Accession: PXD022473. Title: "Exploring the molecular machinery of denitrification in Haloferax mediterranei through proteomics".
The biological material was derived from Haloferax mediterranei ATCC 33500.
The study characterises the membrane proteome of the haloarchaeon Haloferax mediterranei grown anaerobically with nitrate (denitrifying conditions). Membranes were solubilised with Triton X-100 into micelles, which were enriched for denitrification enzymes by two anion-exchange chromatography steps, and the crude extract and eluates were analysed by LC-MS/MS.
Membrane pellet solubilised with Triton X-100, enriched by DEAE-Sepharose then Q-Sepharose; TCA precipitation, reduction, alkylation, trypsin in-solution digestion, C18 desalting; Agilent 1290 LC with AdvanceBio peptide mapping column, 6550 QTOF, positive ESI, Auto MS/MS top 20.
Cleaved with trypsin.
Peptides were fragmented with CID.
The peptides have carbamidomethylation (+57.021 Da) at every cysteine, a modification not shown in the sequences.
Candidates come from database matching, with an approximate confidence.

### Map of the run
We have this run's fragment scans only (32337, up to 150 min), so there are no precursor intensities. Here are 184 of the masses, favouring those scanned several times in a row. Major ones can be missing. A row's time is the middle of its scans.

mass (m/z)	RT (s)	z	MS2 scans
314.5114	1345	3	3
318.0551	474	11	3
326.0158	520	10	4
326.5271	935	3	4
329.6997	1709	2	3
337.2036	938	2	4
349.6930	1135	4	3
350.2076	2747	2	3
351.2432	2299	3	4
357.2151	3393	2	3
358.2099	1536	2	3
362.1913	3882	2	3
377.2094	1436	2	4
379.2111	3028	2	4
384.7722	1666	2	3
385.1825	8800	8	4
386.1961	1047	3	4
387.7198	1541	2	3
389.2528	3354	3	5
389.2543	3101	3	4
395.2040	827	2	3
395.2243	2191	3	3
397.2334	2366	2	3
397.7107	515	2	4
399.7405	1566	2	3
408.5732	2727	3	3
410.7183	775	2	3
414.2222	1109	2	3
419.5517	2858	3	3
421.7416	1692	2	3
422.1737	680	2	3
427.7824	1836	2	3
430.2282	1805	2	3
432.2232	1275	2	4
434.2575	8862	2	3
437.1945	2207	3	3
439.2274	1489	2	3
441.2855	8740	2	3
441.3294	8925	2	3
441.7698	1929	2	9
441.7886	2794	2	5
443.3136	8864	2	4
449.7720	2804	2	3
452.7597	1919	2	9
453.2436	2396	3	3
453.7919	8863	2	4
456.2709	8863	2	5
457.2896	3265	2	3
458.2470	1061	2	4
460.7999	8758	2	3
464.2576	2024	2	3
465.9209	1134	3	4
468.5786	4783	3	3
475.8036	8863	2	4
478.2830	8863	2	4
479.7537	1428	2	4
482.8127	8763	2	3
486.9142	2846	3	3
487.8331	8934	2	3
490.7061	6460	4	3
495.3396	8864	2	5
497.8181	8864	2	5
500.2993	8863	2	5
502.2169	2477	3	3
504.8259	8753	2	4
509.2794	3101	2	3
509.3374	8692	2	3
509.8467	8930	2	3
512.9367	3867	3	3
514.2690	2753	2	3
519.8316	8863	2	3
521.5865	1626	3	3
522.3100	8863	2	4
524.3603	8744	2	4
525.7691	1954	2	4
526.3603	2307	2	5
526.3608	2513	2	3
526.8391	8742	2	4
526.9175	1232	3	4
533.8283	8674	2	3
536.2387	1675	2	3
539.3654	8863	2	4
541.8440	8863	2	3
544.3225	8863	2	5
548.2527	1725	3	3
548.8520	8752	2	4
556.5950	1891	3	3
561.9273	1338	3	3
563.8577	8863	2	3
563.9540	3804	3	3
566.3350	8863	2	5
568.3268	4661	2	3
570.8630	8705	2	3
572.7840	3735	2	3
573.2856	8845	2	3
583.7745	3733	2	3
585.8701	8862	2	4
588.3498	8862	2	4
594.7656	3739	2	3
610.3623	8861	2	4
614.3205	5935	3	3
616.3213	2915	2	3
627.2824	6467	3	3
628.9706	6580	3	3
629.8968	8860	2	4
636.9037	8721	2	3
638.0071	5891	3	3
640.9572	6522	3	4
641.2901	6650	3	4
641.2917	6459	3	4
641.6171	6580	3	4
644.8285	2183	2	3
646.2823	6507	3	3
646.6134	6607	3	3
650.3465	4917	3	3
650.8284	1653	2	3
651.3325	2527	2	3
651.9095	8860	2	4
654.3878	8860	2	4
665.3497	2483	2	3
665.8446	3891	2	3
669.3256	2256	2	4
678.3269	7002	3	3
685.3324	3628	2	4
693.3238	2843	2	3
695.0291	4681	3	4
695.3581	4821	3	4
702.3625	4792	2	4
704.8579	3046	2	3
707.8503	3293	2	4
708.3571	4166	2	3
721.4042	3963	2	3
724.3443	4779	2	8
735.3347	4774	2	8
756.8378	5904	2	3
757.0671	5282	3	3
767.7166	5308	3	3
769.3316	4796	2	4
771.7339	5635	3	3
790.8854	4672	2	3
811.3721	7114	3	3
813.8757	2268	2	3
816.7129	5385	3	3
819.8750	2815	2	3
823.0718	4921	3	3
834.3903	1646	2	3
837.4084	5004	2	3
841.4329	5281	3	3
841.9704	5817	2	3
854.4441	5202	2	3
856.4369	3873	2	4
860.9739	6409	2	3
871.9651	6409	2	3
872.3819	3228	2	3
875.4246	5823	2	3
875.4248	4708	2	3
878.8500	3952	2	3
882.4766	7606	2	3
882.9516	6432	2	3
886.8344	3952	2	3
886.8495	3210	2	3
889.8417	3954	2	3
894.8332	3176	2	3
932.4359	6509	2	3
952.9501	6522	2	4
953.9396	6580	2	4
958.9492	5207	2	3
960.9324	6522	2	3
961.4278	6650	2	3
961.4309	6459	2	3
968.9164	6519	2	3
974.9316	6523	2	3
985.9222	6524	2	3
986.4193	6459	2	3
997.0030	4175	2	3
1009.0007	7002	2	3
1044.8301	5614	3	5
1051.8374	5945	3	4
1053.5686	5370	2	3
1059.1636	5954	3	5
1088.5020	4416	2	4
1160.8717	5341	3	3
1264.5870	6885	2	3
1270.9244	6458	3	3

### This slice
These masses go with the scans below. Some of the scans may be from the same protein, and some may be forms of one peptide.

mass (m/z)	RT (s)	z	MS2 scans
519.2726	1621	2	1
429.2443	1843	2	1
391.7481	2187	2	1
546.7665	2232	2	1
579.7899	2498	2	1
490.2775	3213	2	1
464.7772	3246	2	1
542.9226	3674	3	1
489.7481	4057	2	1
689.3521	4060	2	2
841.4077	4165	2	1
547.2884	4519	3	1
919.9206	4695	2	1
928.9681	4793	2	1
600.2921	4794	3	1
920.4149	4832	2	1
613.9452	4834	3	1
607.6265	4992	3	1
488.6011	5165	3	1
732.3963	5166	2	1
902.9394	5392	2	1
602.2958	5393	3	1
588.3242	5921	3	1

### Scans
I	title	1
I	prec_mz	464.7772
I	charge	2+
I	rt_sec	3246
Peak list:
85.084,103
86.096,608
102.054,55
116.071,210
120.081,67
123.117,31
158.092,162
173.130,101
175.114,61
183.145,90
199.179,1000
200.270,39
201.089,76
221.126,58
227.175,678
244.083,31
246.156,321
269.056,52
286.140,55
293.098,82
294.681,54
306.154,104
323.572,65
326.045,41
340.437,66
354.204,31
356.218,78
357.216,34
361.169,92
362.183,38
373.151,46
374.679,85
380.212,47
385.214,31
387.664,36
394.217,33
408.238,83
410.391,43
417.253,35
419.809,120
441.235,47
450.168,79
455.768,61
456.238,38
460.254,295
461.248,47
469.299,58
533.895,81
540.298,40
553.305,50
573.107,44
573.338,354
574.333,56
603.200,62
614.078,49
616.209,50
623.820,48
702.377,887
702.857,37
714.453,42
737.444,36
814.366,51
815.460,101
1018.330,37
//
Best candidate: LIELVDAR (very strong, 99%)
Source protein: DNA-directed RNA polymerase subunit Rpo1C (rpoA'', I3R1G3)
Peak assignments:
86.096: imm L/I
102.054: imm E
158.092: y1-NH3
199.179: a2
227.175: b2
246.156: y2
286.140: int VDA
356.218: b3
408.238: y7++
455.768: precursor-H2O++
460.254: y4
469.299: b4
573.338: y5
702.377: y6
815.460: y7

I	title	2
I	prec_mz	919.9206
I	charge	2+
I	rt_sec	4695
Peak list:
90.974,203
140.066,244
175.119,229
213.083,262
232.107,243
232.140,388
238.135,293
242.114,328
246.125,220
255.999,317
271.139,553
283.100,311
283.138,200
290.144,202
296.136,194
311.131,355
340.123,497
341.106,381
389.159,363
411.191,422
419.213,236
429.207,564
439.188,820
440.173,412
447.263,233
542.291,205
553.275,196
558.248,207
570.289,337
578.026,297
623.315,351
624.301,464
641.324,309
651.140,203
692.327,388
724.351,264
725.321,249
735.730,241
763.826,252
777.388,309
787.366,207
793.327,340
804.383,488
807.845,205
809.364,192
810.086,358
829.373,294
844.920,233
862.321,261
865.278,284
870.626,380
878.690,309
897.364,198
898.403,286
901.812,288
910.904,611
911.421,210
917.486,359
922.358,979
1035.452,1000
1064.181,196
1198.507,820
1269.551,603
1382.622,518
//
Best candidate: EGNGVLAYIEDCTNAGR (very strong, 99%)
Source protein: Ribonuclease J (rnj, I3R851)
Peak assignments:
175.119: y1
232.140: y2
271.139: int NGV
283.100: b3-H2O
340.123: b4-H2O
341.106: b4-NH3
439.188: b5-H2O
440.173: b5-NH3
447.263: int VLAY
542.291: a6
570.289: b6
623.315: b7-H2O
624.301: b7-NH3
641.324: b7
787.366: b8-NH3
793.327: y7
804.383: b8
910.904: precursor-H2O++
911.421: precursor-NH3++
917.486: b9
922.358: y8
1035.452: y9
1198.507: y10
1269.551: y11
1382.622: y12

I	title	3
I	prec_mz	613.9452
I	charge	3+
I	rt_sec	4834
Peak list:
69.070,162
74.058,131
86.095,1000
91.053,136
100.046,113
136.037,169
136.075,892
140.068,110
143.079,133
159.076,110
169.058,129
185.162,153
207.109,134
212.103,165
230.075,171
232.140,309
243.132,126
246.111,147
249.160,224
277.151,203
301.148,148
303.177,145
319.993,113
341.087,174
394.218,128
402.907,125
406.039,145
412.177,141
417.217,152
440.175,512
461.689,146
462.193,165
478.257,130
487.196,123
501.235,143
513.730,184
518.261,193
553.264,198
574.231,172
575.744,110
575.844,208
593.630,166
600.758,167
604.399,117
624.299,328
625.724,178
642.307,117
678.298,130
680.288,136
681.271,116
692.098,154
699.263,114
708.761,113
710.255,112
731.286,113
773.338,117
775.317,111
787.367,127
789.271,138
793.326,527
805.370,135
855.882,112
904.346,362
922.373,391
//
Against scan 2, the neutral mass is about 0.99 Da heavier. The peaks in common include scan 2's y2, y7 and y8. Moved by the same mass: that scan's b7 to 642.307, b8 to 805.370.
Best candidate: EGN(+0.98)GVLAYIEDCTNAGR (strong, 95%)
Source protein: Ribonuclease J (rnj, I3R851)
Peak assignments:
86.095: imm L/I
136.075: imm Y
159.076: a2
169.058: b2-H2O
230.075: int GN(+0.98)G
232.140: y2
243.132: int IE
303.177: y3
417.217: y4
440.175: b5-H2O
461.689: y8++
462.193: y8++ isotope
501.235: y5-NH3
518.261: y5
553.264: b6-H2O
624.299: b7-H2O
642.307: b7
678.298: y6
775.317: y7-H2O
787.367: b8-H2O
793.326: y7
805.370: b8
855.882: y16++
904.346: y8-H2O
922.373: y8

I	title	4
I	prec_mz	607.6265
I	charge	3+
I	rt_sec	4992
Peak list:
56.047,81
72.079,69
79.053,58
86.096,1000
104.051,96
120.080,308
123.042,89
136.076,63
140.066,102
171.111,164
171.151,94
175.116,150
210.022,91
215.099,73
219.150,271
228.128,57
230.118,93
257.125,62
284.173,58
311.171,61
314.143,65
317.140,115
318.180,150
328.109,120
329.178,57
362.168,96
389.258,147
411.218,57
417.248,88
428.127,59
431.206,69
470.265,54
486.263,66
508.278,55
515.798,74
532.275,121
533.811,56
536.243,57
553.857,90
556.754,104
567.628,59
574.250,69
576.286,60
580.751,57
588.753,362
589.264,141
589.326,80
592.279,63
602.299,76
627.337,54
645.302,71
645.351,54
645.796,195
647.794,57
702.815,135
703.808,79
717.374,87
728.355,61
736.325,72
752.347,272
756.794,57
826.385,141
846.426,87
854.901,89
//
Best candidate: LGFVDLPDDLGM(+15.99)YGHR (strong, 90%)
Source protein: Ribonuclease J (rnj, I3R851)
Peak assignments:
72.079: imm V
86.096: imm L/I
104.051: imm M
120.080: imm F
136.076: imm Y
171.111: b2
175.116: y1
318.180: b3
362.168: int FVD
417.248: b4
532.275: b5
556.754: y10-CH4SO++
588.753: y10++
645.302: y11++
645.351: b6
702.815: y12++
736.325: y6
752.347: y13++

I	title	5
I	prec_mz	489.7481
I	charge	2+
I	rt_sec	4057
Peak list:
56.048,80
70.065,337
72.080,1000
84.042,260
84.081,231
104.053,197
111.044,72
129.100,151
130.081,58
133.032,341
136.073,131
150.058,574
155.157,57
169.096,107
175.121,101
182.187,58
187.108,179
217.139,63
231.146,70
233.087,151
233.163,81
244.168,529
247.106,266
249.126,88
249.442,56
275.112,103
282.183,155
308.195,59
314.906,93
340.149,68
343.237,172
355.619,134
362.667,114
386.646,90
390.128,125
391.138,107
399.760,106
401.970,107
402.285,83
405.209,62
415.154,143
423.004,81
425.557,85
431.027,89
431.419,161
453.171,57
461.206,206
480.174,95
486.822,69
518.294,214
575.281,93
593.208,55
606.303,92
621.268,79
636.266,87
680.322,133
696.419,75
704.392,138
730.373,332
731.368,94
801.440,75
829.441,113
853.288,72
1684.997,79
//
Best candidate: unidentified

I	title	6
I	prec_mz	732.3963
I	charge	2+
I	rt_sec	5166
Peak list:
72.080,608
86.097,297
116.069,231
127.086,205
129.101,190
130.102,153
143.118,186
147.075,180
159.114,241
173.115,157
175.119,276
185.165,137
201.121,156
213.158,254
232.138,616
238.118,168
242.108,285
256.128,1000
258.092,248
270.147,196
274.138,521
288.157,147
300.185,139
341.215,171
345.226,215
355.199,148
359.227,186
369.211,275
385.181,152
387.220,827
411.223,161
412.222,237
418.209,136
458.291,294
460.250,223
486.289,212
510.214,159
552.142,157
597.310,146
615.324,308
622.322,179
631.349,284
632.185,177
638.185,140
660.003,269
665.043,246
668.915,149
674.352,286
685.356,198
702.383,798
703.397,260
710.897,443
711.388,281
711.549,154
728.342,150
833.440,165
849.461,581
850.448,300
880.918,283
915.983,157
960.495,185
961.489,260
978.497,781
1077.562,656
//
Best candidate: VSSLVEFAK(+43.01)DIGR (strong, 90%)
Source protein: Ribonuclease J (rnj, I3R851)
Peak assignments:
72.080: imm V
86.097: imm L/I
159.114: a2
175.119: y1
185.165: int LV-CO
201.121: int SL
213.158: int LV
232.138: y2
256.128: b3-H2O
274.138: b3
345.226: y3
359.227: a4
369.211: b4-H2O
387.220: b4
460.250: y4
486.289: b5
597.310: b6-H2O
615.324: b6
631.349: y5
674.352: y12-NH3++
685.356: y6-NH3
702.383: y6
833.440: b8
849.461: y7
960.495: y8-H2O
978.497: y8
1077.562: y9

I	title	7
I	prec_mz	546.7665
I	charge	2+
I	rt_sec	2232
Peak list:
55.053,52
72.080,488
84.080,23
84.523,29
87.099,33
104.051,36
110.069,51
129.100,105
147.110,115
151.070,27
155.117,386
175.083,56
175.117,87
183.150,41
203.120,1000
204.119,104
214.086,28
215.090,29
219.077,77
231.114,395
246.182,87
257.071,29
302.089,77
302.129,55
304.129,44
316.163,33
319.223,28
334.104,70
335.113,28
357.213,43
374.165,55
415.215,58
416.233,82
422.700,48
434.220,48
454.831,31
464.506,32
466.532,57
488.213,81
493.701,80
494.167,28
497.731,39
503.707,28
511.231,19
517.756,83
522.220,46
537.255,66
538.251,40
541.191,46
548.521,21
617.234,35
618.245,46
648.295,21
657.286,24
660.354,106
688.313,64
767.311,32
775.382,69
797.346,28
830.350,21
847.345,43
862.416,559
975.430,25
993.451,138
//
Best candidate: VMSDLEGDVK (very strong, 99%)
Source protein: Ribonuclease J (rnj, I3R851)
Peak assignments:
72.080: imm V
84.080: imm K-NH3
104.051: imm M
129.100: y1-H2O
147.110: y1
203.120: a2
219.077: int MS
231.114: b2
246.182: y2
334.104: int MSD
422.700: y8-H2O++
538.251: precursor-NH3++
657.286: b6-H2O
660.354: y6
775.382: y7
847.345: b8
862.416: y8
975.430: y9-H2O
993.451: y9

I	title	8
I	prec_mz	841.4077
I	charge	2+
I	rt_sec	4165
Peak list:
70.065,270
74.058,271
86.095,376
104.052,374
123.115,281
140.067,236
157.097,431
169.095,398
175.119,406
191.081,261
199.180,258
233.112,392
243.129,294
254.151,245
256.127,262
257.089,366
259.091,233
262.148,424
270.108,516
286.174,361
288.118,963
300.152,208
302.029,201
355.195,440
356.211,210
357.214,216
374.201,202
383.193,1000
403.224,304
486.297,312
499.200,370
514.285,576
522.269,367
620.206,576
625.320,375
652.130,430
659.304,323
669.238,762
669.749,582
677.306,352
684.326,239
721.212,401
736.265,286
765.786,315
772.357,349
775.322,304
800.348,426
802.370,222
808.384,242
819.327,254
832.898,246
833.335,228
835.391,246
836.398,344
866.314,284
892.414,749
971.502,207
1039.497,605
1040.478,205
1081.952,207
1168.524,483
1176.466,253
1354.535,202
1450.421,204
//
Best candidate: EGTLIEFGPESPSYR (very strong, 99%)
Source protein: DNA-directed RNA polymerase subunit Rpo1C (rpoA'', I3R1G3)
Peak assignments:
70.065: imm P
86.095: imm L/I
175.119: y1
270.108: b3-H2O
288.118: b3
383.193: b4-H2O
514.285: b5
522.269: y4
625.320: b6-H2O
832.898: precursor-NH3++
835.391: y7
892.414: y8
1168.524: y10

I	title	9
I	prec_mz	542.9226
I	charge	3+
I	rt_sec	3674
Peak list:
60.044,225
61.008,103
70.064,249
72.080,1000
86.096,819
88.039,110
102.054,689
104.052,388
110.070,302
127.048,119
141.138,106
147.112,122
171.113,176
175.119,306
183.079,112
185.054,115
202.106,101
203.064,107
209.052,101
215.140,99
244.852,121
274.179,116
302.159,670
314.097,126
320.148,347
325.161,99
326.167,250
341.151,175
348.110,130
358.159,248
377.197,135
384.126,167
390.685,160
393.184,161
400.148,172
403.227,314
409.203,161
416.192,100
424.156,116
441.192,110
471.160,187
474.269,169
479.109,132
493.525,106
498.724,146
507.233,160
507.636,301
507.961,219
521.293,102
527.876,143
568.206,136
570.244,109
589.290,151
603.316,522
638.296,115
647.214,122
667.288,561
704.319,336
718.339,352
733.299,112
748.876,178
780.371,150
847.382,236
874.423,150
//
Best candidate: MDHSPVLEDPIDMK (very strong, 99%)
Source protein: Ribonuclease J (rnj, I3R851)
Peak assignments:
60.044: imm S
70.064: imm P
72.080: imm V
86.096: imm L/I
88.039: imm D
102.054: imm E
104.052: imm M
110.070: imm H
147.112: y1
302.159: y5++
326.167: int DPI
358.159: int LED
384.126: b3
390.685: b7++
393.184: y3
441.192: int DPID
471.160: b4
568.206: b5
603.316: y5
667.288: b6
718.339: y6
780.371: b7
847.382: y7
Likely also present: SNESFDAAVDDAIDR, charge 3, m/z 542.24; its peaks: y1 175.119, y3 403.227, y5 589.290, y6 704.319, y8 874.423

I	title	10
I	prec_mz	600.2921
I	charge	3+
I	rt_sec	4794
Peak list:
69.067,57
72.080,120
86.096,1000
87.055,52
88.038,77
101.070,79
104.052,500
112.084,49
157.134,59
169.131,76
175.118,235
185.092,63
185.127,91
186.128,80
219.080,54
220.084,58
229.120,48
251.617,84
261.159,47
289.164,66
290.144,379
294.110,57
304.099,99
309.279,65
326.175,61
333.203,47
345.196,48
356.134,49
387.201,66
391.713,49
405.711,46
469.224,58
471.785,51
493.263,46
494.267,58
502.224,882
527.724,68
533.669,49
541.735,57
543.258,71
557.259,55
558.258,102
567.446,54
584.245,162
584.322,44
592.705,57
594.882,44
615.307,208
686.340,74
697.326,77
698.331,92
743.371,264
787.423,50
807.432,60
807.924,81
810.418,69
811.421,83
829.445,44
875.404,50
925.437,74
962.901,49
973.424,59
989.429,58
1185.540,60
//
Best candidate: MHSLDLIDMGAIPDDR (strong, 90%)
Source protein: Ribonuclease J (rnj, I3R851)
Peak assignments:
86.096: imm L/I
88.038: imm D
104.052: imm M
157.134: int AI-CO
175.118: y1
185.127: int AI
251.617: y4++
290.144: y2
356.134: b3
405.711: b7++
469.224: b4
502.224: y4
543.258: y10-NH3++
557.259: b10++
584.245: b5
615.307: y5
686.340: y6
697.326: b6
743.371: y7
810.418: b7
925.437: b8
989.429: y9

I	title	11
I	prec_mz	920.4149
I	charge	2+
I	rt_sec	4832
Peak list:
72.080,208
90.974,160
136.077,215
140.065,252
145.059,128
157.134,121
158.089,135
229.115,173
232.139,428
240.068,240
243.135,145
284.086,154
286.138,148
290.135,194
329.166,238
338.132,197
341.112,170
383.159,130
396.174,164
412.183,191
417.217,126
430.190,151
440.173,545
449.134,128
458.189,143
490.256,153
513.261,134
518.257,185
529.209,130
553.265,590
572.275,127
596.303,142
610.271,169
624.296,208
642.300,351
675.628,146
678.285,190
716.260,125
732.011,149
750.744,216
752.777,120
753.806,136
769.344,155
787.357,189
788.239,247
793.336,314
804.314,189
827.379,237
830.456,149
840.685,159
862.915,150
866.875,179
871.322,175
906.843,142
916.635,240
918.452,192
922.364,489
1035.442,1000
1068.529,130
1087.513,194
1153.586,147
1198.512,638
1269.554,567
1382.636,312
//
Same neutral mass as scan 3, in a different charge state and at about the same time. Recurring here: scan 3's b7, y2, y4, y6, y7 and y8.
Best candidate: EGN(+0.98)GVLAYIEDCTNAGR (very strong, 98%)
Source protein: Ribonuclease J (rnj, I3R851)
Peak assignments:
72.080: imm V
136.077: imm Y
232.139: y2
284.086: b3-H2O
341.112: b4-H2O
417.217: y4
430.190: a5
440.173: b5-H2O
458.189: b5
553.265: b6-H2O
624.296: b7-H2O
642.300: b7
678.285: y6
787.357: b8-H2O
793.336: y7
827.379: y15++
918.452: b9
922.364: y8
1035.442: y9
1198.512: y10
1269.554: y11
1382.636: y12

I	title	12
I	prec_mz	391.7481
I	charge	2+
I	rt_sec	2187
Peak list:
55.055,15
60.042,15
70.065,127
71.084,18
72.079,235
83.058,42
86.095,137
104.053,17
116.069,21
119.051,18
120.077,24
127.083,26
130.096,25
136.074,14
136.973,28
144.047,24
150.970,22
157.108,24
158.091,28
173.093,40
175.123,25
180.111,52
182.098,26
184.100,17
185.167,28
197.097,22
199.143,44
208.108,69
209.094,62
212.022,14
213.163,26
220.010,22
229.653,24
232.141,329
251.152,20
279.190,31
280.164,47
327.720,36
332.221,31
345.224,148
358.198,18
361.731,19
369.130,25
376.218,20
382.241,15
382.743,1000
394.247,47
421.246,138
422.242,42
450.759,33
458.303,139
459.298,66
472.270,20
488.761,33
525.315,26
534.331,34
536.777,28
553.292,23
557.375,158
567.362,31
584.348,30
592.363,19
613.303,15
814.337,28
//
Best candidate: QPVLLGR (strong, 95%)
Source protein: Ribonuclease J (rnj, I3R851)
Peak assignments:
70.065: imm P
72.079: imm V
86.095: imm L/I
157.108: y1-H2O
158.091: y1-NH3
208.108: b2-H2O
209.094: b2-NH3
232.141: y2
279.190: y5++
327.720: y6++
345.224: y3
382.743: precursor-H2O++
421.246: b4-NH3
458.303: y4
534.331: b5-NH3
557.375: y5

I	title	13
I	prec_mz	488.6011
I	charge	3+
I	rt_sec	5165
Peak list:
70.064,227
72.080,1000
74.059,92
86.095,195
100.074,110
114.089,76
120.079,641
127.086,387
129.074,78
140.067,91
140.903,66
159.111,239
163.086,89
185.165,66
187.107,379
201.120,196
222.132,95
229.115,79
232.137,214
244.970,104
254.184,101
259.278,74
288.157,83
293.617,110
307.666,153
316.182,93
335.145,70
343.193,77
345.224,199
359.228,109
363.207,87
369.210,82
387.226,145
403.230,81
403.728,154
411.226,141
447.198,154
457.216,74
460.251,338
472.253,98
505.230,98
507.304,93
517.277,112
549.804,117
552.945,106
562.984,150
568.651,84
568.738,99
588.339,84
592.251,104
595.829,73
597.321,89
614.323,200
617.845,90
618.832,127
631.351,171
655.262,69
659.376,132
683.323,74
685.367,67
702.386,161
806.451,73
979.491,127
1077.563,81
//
Same neutral mass as scan 6, in a different charge state and at about the same time. The peaks in common include that scan's b4, y2, y3, y4, y5, y6 and y9.
Best candidate: VSSLVEFAK(+43.01)DIGR (strong, 90%)
Source protein: Ribonuclease J (rnj, I3R851)
Peak assignments:
72.080: imm V
86.095: imm L/I
120.079: imm F
159.111: a2
187.107: b2
229.115: int VE
232.137: y2
288.157: int SSL
307.666: y5-NH3++
316.182: y5++
345.224: y3
359.228: a4
369.210: b4-H2O
387.226: b4
460.251: y4
595.829: y10++
597.321: b6-H2O
614.323: y5-NH3
631.351: y5
685.367: y6-NH3
702.386: y6
1077.563: y9

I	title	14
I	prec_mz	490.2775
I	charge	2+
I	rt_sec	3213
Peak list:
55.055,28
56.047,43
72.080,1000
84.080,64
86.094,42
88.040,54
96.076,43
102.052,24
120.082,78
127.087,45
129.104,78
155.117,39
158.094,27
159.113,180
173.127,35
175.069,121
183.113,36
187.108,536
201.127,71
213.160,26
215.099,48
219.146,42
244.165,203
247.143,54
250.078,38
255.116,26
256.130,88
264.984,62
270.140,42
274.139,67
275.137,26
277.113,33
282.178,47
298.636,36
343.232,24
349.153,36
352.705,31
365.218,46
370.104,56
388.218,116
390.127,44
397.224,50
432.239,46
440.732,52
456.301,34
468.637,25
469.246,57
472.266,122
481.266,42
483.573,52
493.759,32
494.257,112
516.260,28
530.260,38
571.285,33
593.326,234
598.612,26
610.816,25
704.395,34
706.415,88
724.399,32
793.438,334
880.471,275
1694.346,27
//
Against scan 6, this peptide measures about 484.24 Da lighter. Shared peaks include that scan's b3. Shifted by that mass: scan 6's y7 to 365.218 (y3 here), y8 to 494.257 (y4 here), y9 to 593.326 (y5 here).
Best candidate: VSSLVEFAK (very strong, 99%)
Source protein: Ribonuclease J (rnj, I3R851)
Peak assignments:
72.080: imm V
84.080: imm K-NH3
86.094: imm L/I
120.082: imm F
159.113: a2
175.069: int SS
187.108: b2
201.127: y2-NH3
213.160: int LV
256.130: b3-H2O
274.139: b3
365.218: y3
388.218: y7-H2O++
397.224: y7++
440.732: y8++
481.266: precursor-H2O++
494.257: y4
593.326: y5
706.415: y6
793.438: y7
880.471: y8

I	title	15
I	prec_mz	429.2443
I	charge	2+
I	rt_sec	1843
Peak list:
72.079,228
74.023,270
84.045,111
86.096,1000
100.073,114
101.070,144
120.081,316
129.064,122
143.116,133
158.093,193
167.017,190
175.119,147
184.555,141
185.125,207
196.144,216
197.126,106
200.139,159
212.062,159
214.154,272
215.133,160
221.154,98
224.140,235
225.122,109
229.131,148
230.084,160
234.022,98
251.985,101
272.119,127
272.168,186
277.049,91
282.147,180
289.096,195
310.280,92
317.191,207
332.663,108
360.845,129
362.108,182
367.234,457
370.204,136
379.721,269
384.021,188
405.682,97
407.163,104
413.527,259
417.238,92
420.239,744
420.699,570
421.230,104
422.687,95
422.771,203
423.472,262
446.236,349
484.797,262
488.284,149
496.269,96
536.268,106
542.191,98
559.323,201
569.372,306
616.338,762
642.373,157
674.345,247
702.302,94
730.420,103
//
Best candidate: QLGIEAAR (very strong, 99%)
Source protein: DNA-directed RNA polymerase subunit Rpo1C (rpoA'', I3R1G3)
Peak assignments:
84.045: imm E-H2O
86.096: imm L/I
101.070: a1
158.093: y1-NH3
175.119: y1
214.154: a2
224.140: b2-H2O
225.122: b2-NH3
229.131: y2-NH3
282.147: b3-NH3
317.191: y3
420.239: precursor-H2O++
446.236: y4
559.323: y5
616.338: y6

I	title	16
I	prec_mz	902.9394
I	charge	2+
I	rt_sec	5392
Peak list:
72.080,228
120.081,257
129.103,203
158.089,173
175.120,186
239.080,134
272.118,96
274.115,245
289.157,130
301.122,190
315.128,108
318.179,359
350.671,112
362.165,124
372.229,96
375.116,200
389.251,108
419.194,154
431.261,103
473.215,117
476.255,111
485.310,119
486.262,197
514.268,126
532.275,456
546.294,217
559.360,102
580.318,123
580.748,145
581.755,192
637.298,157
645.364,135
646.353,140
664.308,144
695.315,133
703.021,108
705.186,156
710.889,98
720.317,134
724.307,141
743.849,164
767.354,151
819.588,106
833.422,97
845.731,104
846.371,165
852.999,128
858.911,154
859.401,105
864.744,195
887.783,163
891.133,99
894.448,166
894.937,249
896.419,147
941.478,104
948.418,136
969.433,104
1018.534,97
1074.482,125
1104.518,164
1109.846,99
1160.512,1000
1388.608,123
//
Against scan 4, this peptide measures about 15.99 Da lighter. The peaks in common include that scan's b3, b5, b6 and y1. Moved by the same mass, divided by the ion's charge: scan 4's y6 to 720.317, y11++ to 637.298.
Best candidate: LGFVDLPDDLGMYGHR (very strong, 99%)
Source protein: Ribonuclease J (rnj, I3R851)
Peak assignments:
72.080: imm V
120.081: imm F
158.089: y1-NH3
175.120: y1
318.179: b3
514.268: b5-H2O
532.275: b5
637.298: y11++
645.364: b6
720.317: y6
833.422: y7
948.418: y8
1160.512: y10
1388.608: y12

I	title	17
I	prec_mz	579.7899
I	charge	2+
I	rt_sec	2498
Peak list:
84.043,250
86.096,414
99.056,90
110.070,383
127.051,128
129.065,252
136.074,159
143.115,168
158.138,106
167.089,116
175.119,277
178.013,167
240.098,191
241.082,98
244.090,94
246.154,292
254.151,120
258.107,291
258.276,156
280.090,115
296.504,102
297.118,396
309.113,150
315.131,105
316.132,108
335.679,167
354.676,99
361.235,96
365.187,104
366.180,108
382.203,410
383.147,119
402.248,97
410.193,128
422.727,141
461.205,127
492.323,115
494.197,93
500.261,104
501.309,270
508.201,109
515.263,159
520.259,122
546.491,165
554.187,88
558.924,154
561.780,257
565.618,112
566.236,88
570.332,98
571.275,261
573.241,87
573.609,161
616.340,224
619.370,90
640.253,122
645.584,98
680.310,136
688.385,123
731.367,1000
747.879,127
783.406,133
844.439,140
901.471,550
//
Best candidate: EQGLDDVNIR (very strong, 99%)
Source protein: DNA-directed RNA polymerase subunit Rpo1C (rpoA'', I3R1G3)
Peak assignments:
86.096: imm L/I
175.119: y1
240.098: b2-H2O
241.082: b2-NH3
258.107: b2
297.118: b3-H2O
315.131: b3
402.248: y3
422.727: y7++
501.309: y4
515.263: y9++
571.275: precursor-NH3++
616.340: y5
640.253: b6-H2O
731.367: y6
844.439: y7
901.471: y8

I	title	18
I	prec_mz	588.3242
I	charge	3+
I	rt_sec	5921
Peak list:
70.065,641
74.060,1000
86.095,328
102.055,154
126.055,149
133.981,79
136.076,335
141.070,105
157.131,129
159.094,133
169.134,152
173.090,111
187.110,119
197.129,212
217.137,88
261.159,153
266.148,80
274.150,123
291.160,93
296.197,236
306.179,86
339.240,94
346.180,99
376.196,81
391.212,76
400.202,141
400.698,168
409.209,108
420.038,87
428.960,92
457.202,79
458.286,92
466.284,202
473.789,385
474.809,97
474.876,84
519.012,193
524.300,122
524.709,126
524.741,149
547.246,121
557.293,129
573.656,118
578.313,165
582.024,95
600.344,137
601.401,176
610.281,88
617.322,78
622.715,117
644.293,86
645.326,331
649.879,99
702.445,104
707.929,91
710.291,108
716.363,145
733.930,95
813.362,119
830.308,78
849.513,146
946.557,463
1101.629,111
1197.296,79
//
Best candidate: YDAPVVATPFTIELVK (strong, 90%)
Source protein: Ribonuclease J (rnj, I3R851)
Peak assignments:
70.065: imm P
74.060: y1++
86.095: imm L/I
102.055: imm E
136.076: imm Y
169.134: int PV-CO
197.129: int PV
296.197: int PVV
473.789: y8++
524.300: y9++
600.344: y11-H2O++
601.401: y5
645.326: b6
649.879: y12-H2O++
702.445: y6
716.363: b7
733.930: y14-H2O++
849.513: y7
946.557: y8
1101.629: y10-NH3

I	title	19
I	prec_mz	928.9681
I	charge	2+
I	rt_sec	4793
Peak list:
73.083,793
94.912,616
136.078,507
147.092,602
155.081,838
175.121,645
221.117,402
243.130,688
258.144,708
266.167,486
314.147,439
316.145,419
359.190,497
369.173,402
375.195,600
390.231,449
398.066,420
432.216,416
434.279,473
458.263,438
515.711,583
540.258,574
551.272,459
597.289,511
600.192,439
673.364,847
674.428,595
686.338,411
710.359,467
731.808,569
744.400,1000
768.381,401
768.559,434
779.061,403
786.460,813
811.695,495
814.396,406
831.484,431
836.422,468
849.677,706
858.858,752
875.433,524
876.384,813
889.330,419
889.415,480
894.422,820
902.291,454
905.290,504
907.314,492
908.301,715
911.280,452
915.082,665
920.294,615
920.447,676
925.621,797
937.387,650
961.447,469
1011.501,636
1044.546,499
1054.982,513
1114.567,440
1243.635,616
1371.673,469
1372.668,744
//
Best candidate: EGVSLEQAGEIAQAVEAR (strong, 90%)
Source protein: DNA-directed RNA polymerase subunit Rpo1C (rpoA'', I3R1G3)
Peak assignments:
175.121: y1
258.144: a3
375.195: y3
597.289: b6-H2O
673.364: y6
686.338: y13++
744.400: y7
814.396: b8
920.447: precursor-NH3++
1114.567: y11
1371.673: y13
1372.668: y13 isotope

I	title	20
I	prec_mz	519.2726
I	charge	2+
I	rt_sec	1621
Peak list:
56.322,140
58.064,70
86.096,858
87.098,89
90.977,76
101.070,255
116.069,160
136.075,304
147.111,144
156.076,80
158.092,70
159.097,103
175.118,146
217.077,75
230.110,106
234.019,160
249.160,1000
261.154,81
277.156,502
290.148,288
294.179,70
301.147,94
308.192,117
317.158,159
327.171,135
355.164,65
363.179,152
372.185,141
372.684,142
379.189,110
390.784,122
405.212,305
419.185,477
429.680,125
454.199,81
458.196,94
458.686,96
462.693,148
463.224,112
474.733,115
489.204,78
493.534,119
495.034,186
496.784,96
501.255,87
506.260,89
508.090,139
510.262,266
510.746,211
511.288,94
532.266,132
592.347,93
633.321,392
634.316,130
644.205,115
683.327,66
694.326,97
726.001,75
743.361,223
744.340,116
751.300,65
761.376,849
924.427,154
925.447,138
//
Best candidate: IYQTIEDR (strong, 90%)
Source protein: DNA-directed RNA polymerase subunit Rpo1C (rpoA'', I3R1G3)
Peak assignments:
86.096: imm L/I
87.098: imm L/I isotope
101.070: imm Q
136.075: imm Y
158.092: y1-NH3
175.118: y1
230.110: int QT
249.160: a2
277.156: b2
290.148: y2
317.158: y5++
372.185: y6-H2O++
372.684: y6-NH3++
405.212: b3
419.185: y3
506.260: b4
510.262: precursor-H2O++
510.746: precursor-NH3++
532.266: y4
633.321: y5
743.361: y6-H2O
744.340: y6-NH3
761.376: y6
924.427: y7

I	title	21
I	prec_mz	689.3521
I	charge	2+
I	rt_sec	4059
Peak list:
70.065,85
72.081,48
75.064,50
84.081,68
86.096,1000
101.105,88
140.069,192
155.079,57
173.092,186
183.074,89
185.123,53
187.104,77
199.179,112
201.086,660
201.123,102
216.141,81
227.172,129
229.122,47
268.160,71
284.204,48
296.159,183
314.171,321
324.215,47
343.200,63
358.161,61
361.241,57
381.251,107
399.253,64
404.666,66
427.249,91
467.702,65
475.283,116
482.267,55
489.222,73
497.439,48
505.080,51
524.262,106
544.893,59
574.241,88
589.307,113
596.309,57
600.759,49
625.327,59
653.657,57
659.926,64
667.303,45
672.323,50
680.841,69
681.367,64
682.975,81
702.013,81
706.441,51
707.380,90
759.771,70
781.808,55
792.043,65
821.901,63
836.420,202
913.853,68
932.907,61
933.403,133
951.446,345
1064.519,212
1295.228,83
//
Best candidate: EAIIDETMNTLK (very strong, 99%)
Source protein: DNA-directed RNA polymerase subunit Rpo1C (rpoA'', I3R1G3)
Peak assignments:
84.081: imm K-NH3
86.096: imm L/I
101.105: imm K
173.092: a2
183.074: b2-H2O
199.179: int II-CO
201.086: b2
227.172: int II
296.159: b3-H2O
314.171: b3
358.161: int IDE
361.241: y3
427.249: b4
467.702: y8-NH3++
475.283: y4
524.262: b5-H2O
589.307: y10++
680.841: precursor-NH3++
707.380: y6
836.420: y7
951.446: y8
1064.519: y9

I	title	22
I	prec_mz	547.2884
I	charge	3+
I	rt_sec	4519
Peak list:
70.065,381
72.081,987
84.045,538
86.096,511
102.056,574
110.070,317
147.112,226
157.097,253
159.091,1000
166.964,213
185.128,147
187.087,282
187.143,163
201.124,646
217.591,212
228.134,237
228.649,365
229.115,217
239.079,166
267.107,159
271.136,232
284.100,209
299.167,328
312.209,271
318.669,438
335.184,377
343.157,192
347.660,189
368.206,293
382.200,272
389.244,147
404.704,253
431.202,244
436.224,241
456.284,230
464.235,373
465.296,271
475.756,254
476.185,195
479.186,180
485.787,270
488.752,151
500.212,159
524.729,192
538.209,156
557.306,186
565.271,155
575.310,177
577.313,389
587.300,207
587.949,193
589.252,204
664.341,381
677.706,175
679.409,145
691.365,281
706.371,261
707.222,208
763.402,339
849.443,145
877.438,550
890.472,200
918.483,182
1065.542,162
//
Best candidate: DLAHQVVWNIESTK (very strong, 99%)
Source protein: DNA-directed RNA polymerase subunit Rpo1C (rpoA'', I3R1G3)
Peak assignments:
72.081: imm V
84.045: imm E-H2O
86.096: imm L/I
102.056: imm E
110.070: imm H
147.112: y1
159.091: imm W
201.124: a2
229.115: b2
464.235: y4
488.752: y8++
565.271: b5
577.313: y5
664.341: b6
691.365: y6
706.371: y12++
763.402: b7
877.438: y7

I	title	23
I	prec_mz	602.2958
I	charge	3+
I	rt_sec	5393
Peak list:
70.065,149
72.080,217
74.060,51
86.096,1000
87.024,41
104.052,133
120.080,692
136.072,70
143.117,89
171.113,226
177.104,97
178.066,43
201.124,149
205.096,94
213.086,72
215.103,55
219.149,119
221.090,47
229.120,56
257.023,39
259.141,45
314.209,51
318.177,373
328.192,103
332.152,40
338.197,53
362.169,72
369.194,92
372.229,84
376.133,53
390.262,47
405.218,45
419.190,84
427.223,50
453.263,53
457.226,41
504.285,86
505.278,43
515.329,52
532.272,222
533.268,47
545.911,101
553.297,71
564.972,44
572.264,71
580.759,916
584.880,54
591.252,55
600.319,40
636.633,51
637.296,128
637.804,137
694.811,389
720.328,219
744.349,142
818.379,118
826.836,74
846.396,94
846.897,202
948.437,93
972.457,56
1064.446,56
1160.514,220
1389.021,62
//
The same neutral mass as scan 16, at another charge and at about the same time. The peaks in common include scan 16's b3, b5, y6, y8, y10 and y11++.
Best candidate: LGFVDLPDDLGMYGHR (very strong, 99%)
Source protein: Ribonuclease J (rnj, I3R851)
Peak assignments:
70.065: imm P
72.080: imm V
86.096: imm L/I
104.052: imm M
120.080: imm F
136.072: imm Y
143.117: a2
171.113: b2
205.096: int GF
213.086: int PD
215.103: int VD
221.090: int YG
318.177: b3
332.152: y5++
362.169: int FVD
369.194: y3
419.190: int GFVD
532.272: b5
580.759: y10++
637.296: y11++
637.804: y11++ isotope
694.811: y12++
720.328: y6
744.349: y13++
846.396: y15++
948.437: y8
972.457: b9
1160.514: y10

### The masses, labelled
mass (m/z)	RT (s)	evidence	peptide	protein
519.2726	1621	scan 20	IYQTIEDR	rpoA''
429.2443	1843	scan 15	QLGIEAAR	rpoA''
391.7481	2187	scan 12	QPVLLGR	rnj
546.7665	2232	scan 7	VMSDLEGDVK	rnj
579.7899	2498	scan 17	EQGLDDVNIR	rpoA''
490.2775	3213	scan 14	VSSLVEFAK	rnj
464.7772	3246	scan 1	LIELVDAR	rpoA''
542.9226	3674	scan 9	MDHSPVLEDPIDMK	rnj
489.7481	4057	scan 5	no label	-
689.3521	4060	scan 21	EAIIDETMNTLK	rpoA''
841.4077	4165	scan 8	EGTLIEFGPESPSYR	rpoA''
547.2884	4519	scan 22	DLAHQVVWNIESTK	rpoA''
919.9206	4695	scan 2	EGNGVLAYIEDCTNAGR	rnj
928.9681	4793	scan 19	EGVSLEQAGEIAQAVEAR	rpoA''
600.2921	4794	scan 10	MHSLDLIDMGAIPDDR	rnj
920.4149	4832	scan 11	EGN(+0.98)GVLAYIEDCTNAGR	rnj
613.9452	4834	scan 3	EGN(+0.98)GVLAYIEDCTNAGR	rnj
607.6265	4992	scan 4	LGFVDLPDDLGM(+15.99)YGHR	rnj
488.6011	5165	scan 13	VSSLVEFAK(+43.01)DIGR	rnj
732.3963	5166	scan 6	VSSLVEFAK(+43.01)DIGR	rnj
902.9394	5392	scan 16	LGFVDLPDDLGMYGHR	rnj
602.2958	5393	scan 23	LGFVDLPDDLGMYGHR	rnj
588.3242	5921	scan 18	YDAPVVATPFTIELVK	rnj

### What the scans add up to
- Scans 1, 8, 15, 17, 19, 20, 21 and 22: 8 peptides of DNA-directed RNA polymerase subunit Rpo1C (rpoA'', I3R1G3). These scans cover residues 34-59, 108-115, 136-149, 206-220 and 292-321 of its 419 residues.
- Scans 2, 3, 4, 6, 7, 9, 10, 11, 12, 13, 14, 16, 18 and 23: 9 peptides of Ribonuclease J (rnj, I3R851). These scans cover residues 50-75, 97-112, 178-191, 199-215, 255-274 and 286-301 of its 450 residues.